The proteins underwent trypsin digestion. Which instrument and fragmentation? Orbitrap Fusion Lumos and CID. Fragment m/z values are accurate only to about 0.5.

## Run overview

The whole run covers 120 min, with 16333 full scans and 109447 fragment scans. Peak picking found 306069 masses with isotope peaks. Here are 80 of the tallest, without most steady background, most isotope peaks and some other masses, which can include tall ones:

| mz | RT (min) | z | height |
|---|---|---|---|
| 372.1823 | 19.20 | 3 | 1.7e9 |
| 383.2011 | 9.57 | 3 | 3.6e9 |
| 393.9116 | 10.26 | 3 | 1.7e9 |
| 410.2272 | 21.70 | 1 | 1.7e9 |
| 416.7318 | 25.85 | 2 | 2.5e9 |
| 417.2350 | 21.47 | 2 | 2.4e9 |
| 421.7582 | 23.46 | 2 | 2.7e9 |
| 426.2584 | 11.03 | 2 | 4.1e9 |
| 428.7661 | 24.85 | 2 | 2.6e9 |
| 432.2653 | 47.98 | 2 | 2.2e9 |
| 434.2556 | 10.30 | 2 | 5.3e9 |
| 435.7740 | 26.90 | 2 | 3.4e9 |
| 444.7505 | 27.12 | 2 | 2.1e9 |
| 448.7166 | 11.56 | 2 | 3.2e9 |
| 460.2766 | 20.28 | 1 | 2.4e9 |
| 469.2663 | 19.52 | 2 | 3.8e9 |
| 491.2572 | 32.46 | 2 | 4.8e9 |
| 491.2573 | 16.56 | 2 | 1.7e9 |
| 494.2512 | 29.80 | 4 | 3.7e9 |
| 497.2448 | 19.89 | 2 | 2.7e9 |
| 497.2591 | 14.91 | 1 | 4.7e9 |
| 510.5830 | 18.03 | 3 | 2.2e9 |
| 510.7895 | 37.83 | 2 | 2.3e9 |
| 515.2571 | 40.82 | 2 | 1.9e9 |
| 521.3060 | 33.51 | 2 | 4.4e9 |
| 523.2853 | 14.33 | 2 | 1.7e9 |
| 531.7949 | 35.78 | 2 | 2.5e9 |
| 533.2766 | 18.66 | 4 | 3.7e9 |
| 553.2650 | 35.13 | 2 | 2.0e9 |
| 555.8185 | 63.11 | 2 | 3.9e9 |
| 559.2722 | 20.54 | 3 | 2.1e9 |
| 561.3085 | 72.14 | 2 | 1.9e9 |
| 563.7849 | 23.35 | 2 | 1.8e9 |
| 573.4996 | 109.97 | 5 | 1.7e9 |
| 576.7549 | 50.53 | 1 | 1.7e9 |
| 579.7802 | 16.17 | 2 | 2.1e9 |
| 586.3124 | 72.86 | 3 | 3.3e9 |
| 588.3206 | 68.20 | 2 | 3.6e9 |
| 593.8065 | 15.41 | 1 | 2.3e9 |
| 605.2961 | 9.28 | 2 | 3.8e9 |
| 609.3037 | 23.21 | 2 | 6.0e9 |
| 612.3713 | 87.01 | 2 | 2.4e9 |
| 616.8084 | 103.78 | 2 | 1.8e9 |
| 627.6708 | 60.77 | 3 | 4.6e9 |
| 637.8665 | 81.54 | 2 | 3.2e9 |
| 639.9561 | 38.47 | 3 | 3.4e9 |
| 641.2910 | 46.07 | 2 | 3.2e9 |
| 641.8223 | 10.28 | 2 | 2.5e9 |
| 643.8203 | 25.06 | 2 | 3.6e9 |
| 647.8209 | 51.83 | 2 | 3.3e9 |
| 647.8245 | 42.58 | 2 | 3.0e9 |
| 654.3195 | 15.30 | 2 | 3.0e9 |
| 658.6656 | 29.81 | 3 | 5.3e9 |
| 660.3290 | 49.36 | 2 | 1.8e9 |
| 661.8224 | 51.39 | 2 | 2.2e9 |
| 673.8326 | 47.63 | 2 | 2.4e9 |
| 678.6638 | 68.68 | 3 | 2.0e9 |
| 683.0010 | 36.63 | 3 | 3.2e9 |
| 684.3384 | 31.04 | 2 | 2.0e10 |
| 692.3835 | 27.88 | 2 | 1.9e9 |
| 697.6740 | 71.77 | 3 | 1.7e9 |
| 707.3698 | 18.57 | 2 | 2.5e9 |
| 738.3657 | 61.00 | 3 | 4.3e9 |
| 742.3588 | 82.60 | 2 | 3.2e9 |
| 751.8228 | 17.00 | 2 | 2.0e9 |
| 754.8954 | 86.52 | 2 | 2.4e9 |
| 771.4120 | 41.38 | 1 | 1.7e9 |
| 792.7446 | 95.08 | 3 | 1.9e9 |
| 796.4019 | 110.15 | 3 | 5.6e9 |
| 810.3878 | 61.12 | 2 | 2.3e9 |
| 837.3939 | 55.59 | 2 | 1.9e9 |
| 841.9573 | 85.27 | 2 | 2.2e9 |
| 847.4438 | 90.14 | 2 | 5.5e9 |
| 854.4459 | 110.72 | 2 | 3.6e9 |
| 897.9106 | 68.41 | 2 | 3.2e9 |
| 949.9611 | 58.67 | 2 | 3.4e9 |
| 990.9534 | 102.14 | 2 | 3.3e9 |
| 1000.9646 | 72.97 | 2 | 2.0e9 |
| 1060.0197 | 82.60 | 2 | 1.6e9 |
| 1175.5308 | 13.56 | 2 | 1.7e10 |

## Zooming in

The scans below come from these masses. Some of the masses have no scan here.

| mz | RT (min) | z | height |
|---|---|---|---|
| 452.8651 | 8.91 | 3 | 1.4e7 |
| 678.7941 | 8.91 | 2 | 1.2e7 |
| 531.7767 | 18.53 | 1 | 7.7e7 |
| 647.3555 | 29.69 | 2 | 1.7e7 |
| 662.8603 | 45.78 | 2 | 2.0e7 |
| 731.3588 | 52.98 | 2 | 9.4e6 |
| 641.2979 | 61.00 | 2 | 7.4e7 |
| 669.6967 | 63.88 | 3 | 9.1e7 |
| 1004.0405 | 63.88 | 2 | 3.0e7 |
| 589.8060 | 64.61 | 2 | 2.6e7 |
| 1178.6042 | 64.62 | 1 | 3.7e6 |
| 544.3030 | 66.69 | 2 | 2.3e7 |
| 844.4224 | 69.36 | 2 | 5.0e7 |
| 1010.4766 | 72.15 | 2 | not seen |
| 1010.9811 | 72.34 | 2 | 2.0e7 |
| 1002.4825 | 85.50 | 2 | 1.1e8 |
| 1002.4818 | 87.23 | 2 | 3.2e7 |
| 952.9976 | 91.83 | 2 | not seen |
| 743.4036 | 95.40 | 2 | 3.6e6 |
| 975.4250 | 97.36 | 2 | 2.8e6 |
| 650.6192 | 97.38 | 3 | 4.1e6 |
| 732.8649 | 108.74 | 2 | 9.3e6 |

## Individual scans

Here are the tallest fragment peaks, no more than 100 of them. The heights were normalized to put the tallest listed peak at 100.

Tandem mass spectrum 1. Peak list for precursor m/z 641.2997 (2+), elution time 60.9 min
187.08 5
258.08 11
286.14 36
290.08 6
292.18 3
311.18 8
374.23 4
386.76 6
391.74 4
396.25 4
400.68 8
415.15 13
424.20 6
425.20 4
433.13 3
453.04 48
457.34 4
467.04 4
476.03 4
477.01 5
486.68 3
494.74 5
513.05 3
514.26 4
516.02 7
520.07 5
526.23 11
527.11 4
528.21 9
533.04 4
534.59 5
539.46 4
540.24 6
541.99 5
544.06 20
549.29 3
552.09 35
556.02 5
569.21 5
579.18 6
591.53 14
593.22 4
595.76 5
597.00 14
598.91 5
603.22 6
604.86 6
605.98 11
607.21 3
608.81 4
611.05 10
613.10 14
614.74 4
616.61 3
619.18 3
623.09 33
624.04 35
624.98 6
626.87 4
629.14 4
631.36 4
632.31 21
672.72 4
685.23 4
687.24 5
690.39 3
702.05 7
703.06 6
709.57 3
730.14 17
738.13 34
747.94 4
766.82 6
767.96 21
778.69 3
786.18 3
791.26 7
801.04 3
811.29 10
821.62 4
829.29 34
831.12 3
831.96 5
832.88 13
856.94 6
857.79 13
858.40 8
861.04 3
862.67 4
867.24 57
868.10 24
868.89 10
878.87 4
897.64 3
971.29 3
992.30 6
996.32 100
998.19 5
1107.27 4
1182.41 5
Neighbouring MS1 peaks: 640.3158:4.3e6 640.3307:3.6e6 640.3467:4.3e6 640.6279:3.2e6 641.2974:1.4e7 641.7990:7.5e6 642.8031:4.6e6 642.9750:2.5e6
Peak labels: y7 996.32; y6 867.24; y3 453.04; b2 286.14; y4 552.09; b6 829.29; y5 738.13; y6 13C 868.10; parent-H2O 2+ 632.31; b4 544.06; b5 730.14; y8 2+ 591.53; b3 415.15; a2 258.08; b6-H2O 811.29; b7 992.30; y2 290.08; y8 1182.41; b8 1107.27
Potential peptides:
1. VWEEWVYDR	secure

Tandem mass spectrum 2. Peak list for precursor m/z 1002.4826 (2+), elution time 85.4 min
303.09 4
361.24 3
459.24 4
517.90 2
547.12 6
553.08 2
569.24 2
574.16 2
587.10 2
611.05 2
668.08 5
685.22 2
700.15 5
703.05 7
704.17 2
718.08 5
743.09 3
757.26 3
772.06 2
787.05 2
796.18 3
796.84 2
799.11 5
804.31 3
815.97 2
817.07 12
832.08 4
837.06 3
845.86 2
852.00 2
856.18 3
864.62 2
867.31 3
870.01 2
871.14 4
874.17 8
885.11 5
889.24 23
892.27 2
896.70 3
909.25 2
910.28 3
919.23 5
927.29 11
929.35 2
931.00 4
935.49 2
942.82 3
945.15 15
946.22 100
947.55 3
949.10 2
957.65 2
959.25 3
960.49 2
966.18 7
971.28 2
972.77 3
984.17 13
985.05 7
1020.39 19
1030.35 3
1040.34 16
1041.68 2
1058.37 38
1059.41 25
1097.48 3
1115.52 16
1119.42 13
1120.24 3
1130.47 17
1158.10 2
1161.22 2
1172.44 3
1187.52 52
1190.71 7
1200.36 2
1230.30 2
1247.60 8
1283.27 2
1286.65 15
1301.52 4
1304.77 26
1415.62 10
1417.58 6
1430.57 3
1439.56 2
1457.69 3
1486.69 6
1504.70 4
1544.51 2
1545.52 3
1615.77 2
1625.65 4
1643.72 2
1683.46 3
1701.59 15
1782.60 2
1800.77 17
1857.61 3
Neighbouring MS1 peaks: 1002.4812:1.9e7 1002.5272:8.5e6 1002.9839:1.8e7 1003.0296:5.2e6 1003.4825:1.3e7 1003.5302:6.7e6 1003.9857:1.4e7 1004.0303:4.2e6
Peak labels: y10 946.22; y13 1187.52; b11 1058.37; y9 889.24; y12 1130.47; b19 1800.77; b12 1115.52; b11-H2O 1040.34; b10 945.15; b18 1701.59; y14 1286.65; b8 817.07; b10-H2O 927.29; y15 1415.62; b9 874.17; y7 703.05; y16 1486.69; b7-H2O 700.15; b7 718.08; y5 459.24; y8 832.08; y3 303.09; b14 1301.52; b16 1545.52; b9-H2O 856.18; b20 1857.61; b15 1430.57; b13 1172.44; a11 1030.35; b12-H2O 1097.48; y10-NH3 929.35; y17 1615.77; y6 574.16; y7 13C 704.17
Potential peptides:
1. GMSLEAEVGAIGGEEDGVVGK	secure

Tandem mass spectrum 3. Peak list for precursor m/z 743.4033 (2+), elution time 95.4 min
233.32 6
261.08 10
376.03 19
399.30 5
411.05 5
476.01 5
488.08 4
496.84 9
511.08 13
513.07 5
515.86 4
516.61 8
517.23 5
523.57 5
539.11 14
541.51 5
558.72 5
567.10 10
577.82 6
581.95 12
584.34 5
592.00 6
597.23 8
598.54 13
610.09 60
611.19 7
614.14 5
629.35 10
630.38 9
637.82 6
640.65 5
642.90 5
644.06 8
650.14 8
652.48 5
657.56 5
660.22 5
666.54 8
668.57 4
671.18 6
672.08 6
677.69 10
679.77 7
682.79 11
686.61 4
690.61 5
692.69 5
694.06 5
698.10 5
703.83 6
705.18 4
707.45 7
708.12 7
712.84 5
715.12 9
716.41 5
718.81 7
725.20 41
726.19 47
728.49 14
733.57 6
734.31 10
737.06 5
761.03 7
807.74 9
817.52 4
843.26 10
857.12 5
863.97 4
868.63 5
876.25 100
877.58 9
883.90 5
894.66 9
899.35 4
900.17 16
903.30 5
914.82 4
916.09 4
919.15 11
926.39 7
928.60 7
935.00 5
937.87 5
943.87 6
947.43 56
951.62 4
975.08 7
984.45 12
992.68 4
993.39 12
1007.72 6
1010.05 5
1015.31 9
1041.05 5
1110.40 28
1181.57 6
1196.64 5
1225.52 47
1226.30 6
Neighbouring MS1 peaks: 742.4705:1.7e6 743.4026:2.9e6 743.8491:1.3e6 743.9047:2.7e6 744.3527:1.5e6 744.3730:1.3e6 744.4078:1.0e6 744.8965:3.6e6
Peak labels: y8 876.25; b5 610.09; y9 947.43; y11 1225.52; y10 1110.40; b3 376.03; b4 539.11; a4 511.08; parent-H2O 2+ 734.31; b2 261.08; y5 567.10; b5 13C 611.19; b10 1181.57
Potential peptides:
1. FLDYAPIVYVSAK	secure

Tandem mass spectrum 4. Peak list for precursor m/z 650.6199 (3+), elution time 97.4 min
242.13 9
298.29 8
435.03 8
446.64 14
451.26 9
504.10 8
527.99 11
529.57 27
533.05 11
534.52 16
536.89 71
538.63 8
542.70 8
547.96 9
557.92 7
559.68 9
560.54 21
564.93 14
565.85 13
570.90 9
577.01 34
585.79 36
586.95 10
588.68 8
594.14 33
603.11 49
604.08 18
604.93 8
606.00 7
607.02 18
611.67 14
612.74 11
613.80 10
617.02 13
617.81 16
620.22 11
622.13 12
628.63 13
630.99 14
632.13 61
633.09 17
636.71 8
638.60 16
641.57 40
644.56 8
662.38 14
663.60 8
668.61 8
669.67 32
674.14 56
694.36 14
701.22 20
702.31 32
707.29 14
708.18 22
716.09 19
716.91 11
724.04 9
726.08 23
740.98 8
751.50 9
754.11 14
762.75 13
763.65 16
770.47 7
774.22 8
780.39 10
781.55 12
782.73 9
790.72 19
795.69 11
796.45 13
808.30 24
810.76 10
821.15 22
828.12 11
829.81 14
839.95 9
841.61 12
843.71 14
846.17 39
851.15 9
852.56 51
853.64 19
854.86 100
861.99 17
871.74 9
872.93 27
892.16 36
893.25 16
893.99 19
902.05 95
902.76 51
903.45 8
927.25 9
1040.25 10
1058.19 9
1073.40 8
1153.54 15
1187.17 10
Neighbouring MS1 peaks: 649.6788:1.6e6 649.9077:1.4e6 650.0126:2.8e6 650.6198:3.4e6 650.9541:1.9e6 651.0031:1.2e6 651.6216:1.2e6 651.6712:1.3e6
Peak labels: b14 2+ 902.05; b5 632.13; b10 2+ 674.14; b13 2+ 852.56; y5 603.11; b7 892.16; y9 2+ 594.14; y8 2+ 529.57; b8 2+ 560.54; y5 13C 604.08; b5 13C 633.09; b9 2+ 617.81; b7 13C 893.25; b7 2+ 446.64; b12 2+ 796.45
Potential peptides:
1. HMSEFMEC[Nethylmaleimide]NLDELVK	secure

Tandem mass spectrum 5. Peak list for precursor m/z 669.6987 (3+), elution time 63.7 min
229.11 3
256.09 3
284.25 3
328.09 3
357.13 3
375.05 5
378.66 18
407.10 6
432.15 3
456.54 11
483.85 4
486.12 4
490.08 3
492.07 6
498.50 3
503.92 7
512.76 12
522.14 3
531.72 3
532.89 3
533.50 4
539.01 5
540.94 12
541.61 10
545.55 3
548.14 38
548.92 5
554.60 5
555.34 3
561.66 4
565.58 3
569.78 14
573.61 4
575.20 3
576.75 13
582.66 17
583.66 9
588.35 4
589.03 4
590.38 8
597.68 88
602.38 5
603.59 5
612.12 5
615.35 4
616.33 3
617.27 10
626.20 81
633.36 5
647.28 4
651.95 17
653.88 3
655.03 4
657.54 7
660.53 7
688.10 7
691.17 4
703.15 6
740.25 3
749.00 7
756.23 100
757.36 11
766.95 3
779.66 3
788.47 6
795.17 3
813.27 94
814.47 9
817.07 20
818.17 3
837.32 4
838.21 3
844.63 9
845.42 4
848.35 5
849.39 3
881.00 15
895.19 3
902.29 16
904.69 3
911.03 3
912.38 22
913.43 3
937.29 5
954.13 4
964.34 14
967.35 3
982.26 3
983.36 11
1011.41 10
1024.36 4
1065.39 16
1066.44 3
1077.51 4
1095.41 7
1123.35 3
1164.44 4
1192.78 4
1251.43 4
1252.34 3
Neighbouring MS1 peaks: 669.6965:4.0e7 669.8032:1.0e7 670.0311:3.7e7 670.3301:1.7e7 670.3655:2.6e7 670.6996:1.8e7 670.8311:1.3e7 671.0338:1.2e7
Peak labels: y8 756.23; y9 813.27; b11 2+ 597.68; b12 2+ 626.20; b10 2+ 548.14; y10 912.38; y8 2+ 378.66; b18 2+ 902.29; b9 2+ 512.76; y10 2+ or b8 2+ 456.54; y11 983.36; y8 13C 757.36; b12-H2O 2+ 617.27; b17 2+ 844.63; b10 1095.41; b5 612.12; b9 1024.36; b12 1251.43; b12 13C 1252.34; y4 432.15; y10 13C 913.43
Potential peptides:
1. EKPQEAEVIAVGPGGIIDGK	secure

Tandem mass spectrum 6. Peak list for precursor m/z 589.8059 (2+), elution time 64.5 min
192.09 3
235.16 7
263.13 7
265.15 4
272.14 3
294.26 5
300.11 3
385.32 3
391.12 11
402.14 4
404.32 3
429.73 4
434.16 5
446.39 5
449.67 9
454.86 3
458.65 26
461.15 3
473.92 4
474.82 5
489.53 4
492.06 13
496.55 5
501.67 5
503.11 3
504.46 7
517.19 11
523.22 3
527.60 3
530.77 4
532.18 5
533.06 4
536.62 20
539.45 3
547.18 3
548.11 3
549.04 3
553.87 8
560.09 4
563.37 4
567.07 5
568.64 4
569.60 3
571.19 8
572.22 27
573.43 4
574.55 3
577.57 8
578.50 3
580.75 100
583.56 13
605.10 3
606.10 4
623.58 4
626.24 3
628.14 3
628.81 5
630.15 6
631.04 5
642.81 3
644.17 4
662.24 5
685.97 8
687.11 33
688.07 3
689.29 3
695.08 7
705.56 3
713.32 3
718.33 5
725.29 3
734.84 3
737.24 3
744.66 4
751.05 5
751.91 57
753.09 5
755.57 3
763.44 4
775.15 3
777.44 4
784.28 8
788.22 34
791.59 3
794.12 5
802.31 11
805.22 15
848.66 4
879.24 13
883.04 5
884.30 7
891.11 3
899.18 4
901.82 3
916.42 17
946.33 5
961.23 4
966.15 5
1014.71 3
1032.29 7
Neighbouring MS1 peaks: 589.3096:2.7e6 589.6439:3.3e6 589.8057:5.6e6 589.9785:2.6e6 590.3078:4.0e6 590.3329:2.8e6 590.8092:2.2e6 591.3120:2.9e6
Peak labels: parent-H2O 2+ 580.75; y8 788.22; y7 687.11; y9 2+ 458.65; y9 916.42; b4 492.06; y5 517.19; b3 391.12; y9-H2O 2+ 449.67; b2 263.13; b6 662.24; b6-H2O 644.17; y4 402.14; b5 549.04; y7 13C 688.07
Potential peptides:
1. DFQTGLDALAK	secure

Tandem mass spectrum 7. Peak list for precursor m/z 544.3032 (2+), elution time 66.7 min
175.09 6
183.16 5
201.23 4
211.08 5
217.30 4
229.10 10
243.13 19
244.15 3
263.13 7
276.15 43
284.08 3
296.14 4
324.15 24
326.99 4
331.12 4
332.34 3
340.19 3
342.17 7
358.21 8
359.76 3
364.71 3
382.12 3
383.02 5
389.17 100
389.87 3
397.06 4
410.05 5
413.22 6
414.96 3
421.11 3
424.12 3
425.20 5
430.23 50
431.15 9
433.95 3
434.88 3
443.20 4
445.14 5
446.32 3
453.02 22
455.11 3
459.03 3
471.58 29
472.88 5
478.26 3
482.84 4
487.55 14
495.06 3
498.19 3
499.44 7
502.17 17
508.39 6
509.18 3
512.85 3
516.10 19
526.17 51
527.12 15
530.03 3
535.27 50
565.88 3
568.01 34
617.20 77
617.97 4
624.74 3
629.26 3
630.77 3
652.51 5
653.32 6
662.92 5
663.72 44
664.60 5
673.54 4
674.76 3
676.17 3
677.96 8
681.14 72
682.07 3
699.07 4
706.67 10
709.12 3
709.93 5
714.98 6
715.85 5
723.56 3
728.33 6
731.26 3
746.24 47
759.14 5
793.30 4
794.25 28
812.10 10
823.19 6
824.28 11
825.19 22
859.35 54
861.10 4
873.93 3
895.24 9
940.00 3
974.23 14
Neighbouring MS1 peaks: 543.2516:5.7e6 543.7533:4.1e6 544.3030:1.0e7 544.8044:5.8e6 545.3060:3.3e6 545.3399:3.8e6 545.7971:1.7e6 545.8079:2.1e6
Peak labels: y3 389.17; y5 617.20; y7 859.35; y7 2+ 430.23; parent-H2O 2+ 535.27; y6 746.24; y2 276.15; b7-H2O 794.25; b3-H2O 324.15; b4-H2O 453.02; y4 502.17; b2 229.10; b7 812.10; b8-H2O 895.24; b3 342.17; y6-H2O 728.33; y1 175.09; b2-H2O 211.08
Potential peptides:
1. EVLEDILTR	secure

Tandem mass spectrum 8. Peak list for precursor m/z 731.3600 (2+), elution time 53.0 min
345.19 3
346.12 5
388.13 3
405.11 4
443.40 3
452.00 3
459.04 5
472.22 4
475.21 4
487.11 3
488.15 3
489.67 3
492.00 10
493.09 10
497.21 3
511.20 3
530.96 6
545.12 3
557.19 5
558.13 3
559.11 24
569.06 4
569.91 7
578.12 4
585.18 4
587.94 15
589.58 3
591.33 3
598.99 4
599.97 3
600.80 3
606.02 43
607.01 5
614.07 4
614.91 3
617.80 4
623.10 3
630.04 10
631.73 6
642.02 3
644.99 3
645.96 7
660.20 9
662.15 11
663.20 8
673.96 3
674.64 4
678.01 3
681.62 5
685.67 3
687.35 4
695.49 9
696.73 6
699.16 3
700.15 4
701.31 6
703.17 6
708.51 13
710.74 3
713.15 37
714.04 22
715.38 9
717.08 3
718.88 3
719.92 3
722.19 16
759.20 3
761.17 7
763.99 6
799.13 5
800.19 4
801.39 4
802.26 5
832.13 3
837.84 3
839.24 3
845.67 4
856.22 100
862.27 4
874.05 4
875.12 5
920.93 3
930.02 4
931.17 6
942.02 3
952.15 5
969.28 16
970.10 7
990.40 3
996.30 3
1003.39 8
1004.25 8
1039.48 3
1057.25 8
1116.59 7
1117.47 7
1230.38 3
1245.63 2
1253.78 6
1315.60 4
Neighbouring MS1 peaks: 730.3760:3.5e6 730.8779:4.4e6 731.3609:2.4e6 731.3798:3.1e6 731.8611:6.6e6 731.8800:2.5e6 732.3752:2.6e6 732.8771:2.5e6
Peak labels: y8 856.22; b5 606.02; y10 2+ 559.11; y9 969.28; parent-H2O 2+ 722.19; b5-H2O 587.94; b4 493.09; y6 660.20; y10 1116.59; y9 13C 970.10; b6 703.17; b5 13C 607.01; b3 346.12; b7 802.26; b12 1315.60; y3 345.19; y7 759.20; y11 1245.63
Potential peptides:
1. TDEFLPVEGEPTK	secure

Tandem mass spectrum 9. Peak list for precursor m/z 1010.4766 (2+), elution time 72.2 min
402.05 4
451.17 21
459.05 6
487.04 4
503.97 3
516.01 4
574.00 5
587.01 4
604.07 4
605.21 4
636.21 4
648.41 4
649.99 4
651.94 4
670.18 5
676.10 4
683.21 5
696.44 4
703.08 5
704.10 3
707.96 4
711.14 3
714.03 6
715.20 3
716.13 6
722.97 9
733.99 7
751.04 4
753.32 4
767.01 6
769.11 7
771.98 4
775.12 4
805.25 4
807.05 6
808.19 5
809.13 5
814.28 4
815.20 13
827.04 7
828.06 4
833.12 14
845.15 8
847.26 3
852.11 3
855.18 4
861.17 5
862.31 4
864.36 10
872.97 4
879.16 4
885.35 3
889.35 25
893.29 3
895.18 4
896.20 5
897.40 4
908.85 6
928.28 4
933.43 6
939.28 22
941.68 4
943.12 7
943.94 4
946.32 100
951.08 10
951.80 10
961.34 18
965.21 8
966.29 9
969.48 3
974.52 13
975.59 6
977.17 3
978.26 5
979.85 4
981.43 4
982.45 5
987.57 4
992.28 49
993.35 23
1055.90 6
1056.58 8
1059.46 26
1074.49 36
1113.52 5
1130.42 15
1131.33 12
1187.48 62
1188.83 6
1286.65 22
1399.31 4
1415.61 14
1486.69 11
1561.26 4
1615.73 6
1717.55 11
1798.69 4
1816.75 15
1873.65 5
Against scan 2, this peptide measures about 15.99 Da heavier. Recurring here: that scan's y9, y10, y12, y13, y14, y15, y16 and y17. Moved by the same mass: scan 2's b8 to 833.12, b10 to 961.34, b11 to 1074.49, b18 to 1717.55, b19 to 1816.75.
Peak labels: y10 946.32; y13 1187.48; b11 1074.49; y11 1059.46; y9 889.35; y14 1286.65; b10 961.34; b19 1816.75; y12 1130.42; y15 1415.61; b8 833.12; b8-H2O or y8-NH3 815.20; y12 13C 1131.33; b18 1717.55; y16 1486.69; y17 1615.73; b7-H2O 716.13; y10-H2O 928.28; y4 402.05; b6 605.21; b19-H2O 1798.69; y8-H2O 814.28; a8 805.25
Potential peptides:
1. GM[Oxidation]SLEAEVGAIGGEEDGVVGK	secure

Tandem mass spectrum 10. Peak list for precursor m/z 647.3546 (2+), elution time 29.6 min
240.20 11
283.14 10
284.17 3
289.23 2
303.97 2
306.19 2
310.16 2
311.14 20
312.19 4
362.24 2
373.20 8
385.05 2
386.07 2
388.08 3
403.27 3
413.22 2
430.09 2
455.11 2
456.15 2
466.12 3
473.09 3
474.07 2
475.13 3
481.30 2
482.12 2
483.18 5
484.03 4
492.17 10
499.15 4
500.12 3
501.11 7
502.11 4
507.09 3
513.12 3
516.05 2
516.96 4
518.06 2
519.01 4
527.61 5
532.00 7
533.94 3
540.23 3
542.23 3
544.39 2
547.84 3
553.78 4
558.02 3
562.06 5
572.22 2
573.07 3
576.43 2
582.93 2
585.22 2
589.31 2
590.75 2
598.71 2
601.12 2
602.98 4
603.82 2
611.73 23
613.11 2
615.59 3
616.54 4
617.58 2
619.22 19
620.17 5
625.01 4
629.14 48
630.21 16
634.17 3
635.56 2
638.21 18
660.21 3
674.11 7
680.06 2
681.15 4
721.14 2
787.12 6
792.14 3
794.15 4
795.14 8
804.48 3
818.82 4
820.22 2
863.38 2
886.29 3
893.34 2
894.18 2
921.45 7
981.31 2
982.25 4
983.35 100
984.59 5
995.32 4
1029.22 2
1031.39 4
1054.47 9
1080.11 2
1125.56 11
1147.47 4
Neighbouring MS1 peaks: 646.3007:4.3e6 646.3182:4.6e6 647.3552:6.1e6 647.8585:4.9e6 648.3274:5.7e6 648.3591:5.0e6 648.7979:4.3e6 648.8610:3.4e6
Peak labels: y9 983.35; y12 2+ 611.73; b4 311.14; parent-H2O 2+ 638.21; b3 240.20; y11 1125.56; a4 283.14; y9 2+ 492.17; y10 1054.47; y3 373.20; b10 921.45; b12 1147.47; b6 507.09; y5 573.07
Potential peptides:
1. APAAPVITAEPEK	secure

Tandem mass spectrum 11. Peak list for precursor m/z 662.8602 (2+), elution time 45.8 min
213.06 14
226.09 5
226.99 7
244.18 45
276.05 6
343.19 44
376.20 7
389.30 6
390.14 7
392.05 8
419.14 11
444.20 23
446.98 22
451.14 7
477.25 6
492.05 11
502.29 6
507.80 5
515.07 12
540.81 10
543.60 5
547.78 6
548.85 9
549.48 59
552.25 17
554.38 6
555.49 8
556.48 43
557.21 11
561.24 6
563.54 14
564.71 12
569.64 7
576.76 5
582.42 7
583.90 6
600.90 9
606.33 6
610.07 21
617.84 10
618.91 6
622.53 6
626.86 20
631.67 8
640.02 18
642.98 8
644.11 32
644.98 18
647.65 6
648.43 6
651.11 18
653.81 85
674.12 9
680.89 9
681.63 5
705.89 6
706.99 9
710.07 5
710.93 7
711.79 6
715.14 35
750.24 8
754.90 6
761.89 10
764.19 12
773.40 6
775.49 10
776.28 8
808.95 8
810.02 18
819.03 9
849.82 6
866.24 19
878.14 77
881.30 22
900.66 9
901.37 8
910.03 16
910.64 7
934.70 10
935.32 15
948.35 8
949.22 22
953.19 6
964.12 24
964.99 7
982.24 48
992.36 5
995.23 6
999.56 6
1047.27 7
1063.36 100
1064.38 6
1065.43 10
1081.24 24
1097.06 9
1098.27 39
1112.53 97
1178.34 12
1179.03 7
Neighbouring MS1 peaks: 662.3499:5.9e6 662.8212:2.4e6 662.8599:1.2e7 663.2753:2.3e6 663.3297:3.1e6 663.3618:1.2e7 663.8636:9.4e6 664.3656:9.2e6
Peak labels: b10-H2O 1063.36; y10 1112.53; parent-H2O 2+ 653.81; y8 878.14; b9 982.24; y2 244.18; y3 343.19; y10 2+ 556.48; y7 715.14; y6 644.11; b10 1081.24; b9-H2O 964.12; y4 444.20; b8 881.30; y9 949.22; b4 446.98; b5 610.07; b7 810.02; b2 213.06; b11 1178.34; y5 515.07; a4 419.14; y2-NH3 226.99; b9-H2O 13C 964.99; b10-H2O 13C 1064.38
Potential peptides:
1. IVYAYAEATVPK	secure

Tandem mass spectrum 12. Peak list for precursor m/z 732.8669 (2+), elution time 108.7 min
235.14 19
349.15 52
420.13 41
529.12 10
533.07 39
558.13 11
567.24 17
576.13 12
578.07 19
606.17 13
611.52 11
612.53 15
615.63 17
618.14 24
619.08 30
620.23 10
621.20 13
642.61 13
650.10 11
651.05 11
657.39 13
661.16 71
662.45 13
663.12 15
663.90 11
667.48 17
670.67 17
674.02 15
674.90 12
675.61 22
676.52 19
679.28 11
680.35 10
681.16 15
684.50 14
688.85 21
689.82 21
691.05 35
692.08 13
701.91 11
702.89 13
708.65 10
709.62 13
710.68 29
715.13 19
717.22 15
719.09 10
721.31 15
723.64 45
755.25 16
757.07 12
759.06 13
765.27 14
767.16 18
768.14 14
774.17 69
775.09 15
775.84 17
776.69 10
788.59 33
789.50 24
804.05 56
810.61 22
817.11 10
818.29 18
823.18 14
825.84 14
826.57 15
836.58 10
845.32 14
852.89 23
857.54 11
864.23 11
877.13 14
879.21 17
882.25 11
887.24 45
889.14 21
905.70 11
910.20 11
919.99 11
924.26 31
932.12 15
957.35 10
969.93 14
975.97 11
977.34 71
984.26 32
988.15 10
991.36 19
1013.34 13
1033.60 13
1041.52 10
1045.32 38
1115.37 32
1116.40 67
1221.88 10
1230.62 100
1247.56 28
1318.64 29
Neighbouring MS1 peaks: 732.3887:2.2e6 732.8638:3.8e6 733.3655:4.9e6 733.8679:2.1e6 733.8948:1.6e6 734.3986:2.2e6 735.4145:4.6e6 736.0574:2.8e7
Peak labels: y10 1230.62; y6 661.16; y7 774.17; b9 1116.40; b6 804.05; y3 349.15; y8 887.24; parent-H2O 2+ 723.64; y4 420.13; y5 533.07; b8 1045.32; b5 691.05; y9 1115.37; b10 1247.56; b4 578.07; y7 13C 775.09; a5 663.12; b7 932.12; b5 13C 692.08
Potential peptides:
1. YADC[Nethylmaleimide]LLQLAMAK	secure

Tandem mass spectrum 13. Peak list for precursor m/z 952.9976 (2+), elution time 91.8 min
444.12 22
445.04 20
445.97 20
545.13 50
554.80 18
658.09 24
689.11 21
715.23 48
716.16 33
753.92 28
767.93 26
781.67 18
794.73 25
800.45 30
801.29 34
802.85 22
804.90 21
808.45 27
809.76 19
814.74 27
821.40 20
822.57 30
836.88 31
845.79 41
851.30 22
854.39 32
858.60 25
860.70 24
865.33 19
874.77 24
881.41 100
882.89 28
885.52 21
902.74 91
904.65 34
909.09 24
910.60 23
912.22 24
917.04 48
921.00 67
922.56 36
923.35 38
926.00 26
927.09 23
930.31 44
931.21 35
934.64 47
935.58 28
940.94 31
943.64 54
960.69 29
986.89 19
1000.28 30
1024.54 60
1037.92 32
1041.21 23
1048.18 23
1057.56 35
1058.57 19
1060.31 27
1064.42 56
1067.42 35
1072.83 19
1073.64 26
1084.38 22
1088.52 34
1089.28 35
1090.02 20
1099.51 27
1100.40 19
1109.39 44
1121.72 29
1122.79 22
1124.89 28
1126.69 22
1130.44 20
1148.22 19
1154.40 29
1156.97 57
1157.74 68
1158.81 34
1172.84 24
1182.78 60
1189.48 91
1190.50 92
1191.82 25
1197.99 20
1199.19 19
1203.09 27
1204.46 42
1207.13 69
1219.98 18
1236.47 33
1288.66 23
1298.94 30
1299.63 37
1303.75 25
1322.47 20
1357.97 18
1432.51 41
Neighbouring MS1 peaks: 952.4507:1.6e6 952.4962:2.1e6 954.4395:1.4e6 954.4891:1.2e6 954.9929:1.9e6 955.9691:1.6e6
Peak labels: none made
Potential peptides: not identified

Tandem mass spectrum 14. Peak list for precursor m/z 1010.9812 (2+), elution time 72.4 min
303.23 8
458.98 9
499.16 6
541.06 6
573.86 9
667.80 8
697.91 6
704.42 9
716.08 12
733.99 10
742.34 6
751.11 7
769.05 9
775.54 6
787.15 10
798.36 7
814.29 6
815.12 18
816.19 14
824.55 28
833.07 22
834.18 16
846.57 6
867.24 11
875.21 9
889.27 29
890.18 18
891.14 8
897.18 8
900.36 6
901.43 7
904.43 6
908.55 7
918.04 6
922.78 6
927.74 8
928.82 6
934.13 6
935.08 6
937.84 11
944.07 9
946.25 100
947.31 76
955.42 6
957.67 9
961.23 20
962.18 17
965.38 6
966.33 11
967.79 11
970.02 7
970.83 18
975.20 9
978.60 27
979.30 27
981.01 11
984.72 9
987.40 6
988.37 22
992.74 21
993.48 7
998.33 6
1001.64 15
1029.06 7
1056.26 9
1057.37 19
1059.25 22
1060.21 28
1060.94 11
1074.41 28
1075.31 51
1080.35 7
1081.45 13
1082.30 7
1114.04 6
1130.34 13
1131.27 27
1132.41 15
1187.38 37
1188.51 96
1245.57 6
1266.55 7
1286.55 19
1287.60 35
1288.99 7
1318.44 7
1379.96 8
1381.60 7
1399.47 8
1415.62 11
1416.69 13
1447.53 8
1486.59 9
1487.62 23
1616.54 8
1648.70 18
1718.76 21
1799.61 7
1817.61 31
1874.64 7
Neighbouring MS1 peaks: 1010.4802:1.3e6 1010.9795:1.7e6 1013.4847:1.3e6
Peak labels: y10 946.25; b13 1188.51; y10 13C 947.31; y13 1187.38; y9 889.27; b11 1074.41; b12 1131.27; y11 1059.25; b8 833.07; b10 961.23; y14 1286.55; b8-H2O or y8-NH3 815.12; parent-H2O 2+ 1001.64; b12 13C 1132.41; y12 1130.34; b7-H2O 716.08; y15 1415.62; b7 733.99; b11-H2O 1056.26; y16 1486.59; y5 458.98; y3 303.23; y19 2+ 908.55; y8-H2O 814.29
Potential peptides:
1. GM[Oxidation]SLEAEVGAIGGEEDGVVGK picked at isotope +1	secure

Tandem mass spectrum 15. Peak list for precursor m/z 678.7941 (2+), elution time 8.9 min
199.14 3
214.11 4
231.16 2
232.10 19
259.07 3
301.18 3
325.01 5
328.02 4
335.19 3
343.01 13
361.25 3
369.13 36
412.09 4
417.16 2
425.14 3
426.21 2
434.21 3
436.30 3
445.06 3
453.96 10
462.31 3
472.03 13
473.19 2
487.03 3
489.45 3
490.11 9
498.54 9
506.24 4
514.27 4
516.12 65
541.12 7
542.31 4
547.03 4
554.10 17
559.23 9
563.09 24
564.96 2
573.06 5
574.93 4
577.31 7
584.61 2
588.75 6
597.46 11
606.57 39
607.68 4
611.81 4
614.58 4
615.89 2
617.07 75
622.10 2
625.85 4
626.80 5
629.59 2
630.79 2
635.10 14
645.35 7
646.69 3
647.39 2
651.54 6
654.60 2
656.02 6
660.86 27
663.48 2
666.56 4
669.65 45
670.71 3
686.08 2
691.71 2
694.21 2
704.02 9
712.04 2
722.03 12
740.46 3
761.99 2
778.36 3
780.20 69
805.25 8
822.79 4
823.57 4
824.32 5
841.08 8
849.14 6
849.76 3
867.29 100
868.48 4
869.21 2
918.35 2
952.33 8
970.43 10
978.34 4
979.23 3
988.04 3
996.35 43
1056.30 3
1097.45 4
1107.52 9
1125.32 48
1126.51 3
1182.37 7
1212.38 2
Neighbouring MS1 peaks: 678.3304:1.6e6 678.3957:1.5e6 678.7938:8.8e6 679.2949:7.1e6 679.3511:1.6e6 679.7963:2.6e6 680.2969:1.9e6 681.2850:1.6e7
Peak labels: y7 867.29; y5 617.07; y6 780.20; y4 516.12; y9 or b10 1125.32; parent-H2O 2+ 669.65; y8 996.35; y10 2+ 606.57; y3 369.13; y9 2+ or b10 2+ 563.09; y2 or b3 232.10; y9-H2O 2+ or b10-H2O 2+ 554.10; y11 2+ 635.10; b5-H2O 472.03; b4-H2O 343.01; b7-H2O 722.03; b6-H2O 559.23; b5 490.11; y8 2+ 498.54; b11 1182.37; y7 13C 868.48; y8-H2O 978.34; b5-H2O 13C 473.19; y10 1212.38
Potential peptides:
1. SGSEESYTFHGR	secure

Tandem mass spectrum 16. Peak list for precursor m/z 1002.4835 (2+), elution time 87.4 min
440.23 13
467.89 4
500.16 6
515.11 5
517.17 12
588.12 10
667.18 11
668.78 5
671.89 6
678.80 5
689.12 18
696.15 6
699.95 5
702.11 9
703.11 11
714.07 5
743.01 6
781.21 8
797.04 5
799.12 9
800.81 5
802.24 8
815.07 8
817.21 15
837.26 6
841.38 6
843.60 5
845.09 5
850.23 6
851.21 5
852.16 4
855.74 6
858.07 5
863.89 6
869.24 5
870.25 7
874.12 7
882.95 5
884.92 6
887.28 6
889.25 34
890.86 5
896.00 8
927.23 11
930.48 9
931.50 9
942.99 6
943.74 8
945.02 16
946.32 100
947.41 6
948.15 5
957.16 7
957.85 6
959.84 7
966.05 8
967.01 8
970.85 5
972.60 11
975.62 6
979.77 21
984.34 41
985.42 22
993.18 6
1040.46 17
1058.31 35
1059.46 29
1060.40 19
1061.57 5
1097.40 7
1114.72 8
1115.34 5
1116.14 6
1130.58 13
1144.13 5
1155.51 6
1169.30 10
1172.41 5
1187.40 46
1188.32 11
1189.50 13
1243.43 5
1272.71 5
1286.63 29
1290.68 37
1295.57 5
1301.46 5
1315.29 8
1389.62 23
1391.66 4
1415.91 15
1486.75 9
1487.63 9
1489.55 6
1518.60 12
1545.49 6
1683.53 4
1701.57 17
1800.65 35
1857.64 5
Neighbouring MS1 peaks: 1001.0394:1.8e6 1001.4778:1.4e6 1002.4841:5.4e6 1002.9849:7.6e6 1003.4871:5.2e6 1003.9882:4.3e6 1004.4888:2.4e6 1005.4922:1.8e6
The same precursor as scan 2, but 2 min later. The peaks in common include that scan's b20, y7, y9, y10, y12, y13, y14 and y16.
Peak labels: y10 946.32; y13 1187.40; b19 1800.65; b11 1058.31; y9 889.25; y14 1286.63; b18 1701.57; b8 817.21; y12 1130.58; y13 13C 1188.32; b10-H2O 927.23; y7 703.11; y16 13C 1487.63; b8-H2O 799.12; y16 1486.75; b9 874.12; b12-H2O 1097.40; b16 1545.49; b5-H2O 500.16; y10 13C 947.41; b12 1115.34; b20 1857.64; b13 1172.41; b14 1301.46; b18-H2O 1683.53
Potential peptides:
1. GMSLEAEVGAIGGEEDGVVGK	secure

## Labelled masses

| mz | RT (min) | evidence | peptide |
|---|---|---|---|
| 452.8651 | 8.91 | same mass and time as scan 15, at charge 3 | SGSEESYTFHGR |
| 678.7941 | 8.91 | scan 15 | SGSEESYTFHGR |
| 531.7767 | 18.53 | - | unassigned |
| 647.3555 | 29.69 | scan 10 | APAAPVITAEPEK |
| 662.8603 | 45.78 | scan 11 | IVYAYAEATVPK |
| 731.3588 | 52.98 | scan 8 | TDEFLPVEGEPTK |
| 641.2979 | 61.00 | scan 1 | VWEEWVYDR |
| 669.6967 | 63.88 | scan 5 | EKPQEAEVIAVGPGGIIDGK |
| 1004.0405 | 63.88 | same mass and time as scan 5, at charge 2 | EKPQEAEVIAVGPGGIIDGK |
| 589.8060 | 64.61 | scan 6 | DFQTGLDALAK |
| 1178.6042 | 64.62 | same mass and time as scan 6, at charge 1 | DFQTGLDALAK |
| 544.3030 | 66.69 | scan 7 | EVLEDILTR |
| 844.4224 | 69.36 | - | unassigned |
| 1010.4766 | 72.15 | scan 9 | GM[Oxidation]SLEAEVGAIGGEEDGVVGK |
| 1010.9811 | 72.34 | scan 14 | GM[Oxidation]SLEAEVGAIGGEEDGVVGK picked at isotope +1 |
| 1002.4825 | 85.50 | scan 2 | GMSLEAEVGAIGGEEDGVVGK |
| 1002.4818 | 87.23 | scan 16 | GMSLEAEVGAIGGEEDGVVGK |
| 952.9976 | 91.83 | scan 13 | unassigned |
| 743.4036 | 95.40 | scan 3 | FLDYAPIVYVSAK |
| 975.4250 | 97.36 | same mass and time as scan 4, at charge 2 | HMSEFMEC[Nethylmaleimide]NLDELVK |
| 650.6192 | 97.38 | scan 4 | HMSEFMEC[Nethylmaleimide]NLDELVK |
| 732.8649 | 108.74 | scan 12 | YADC[Nethylmaleimide]LLQLAMAK |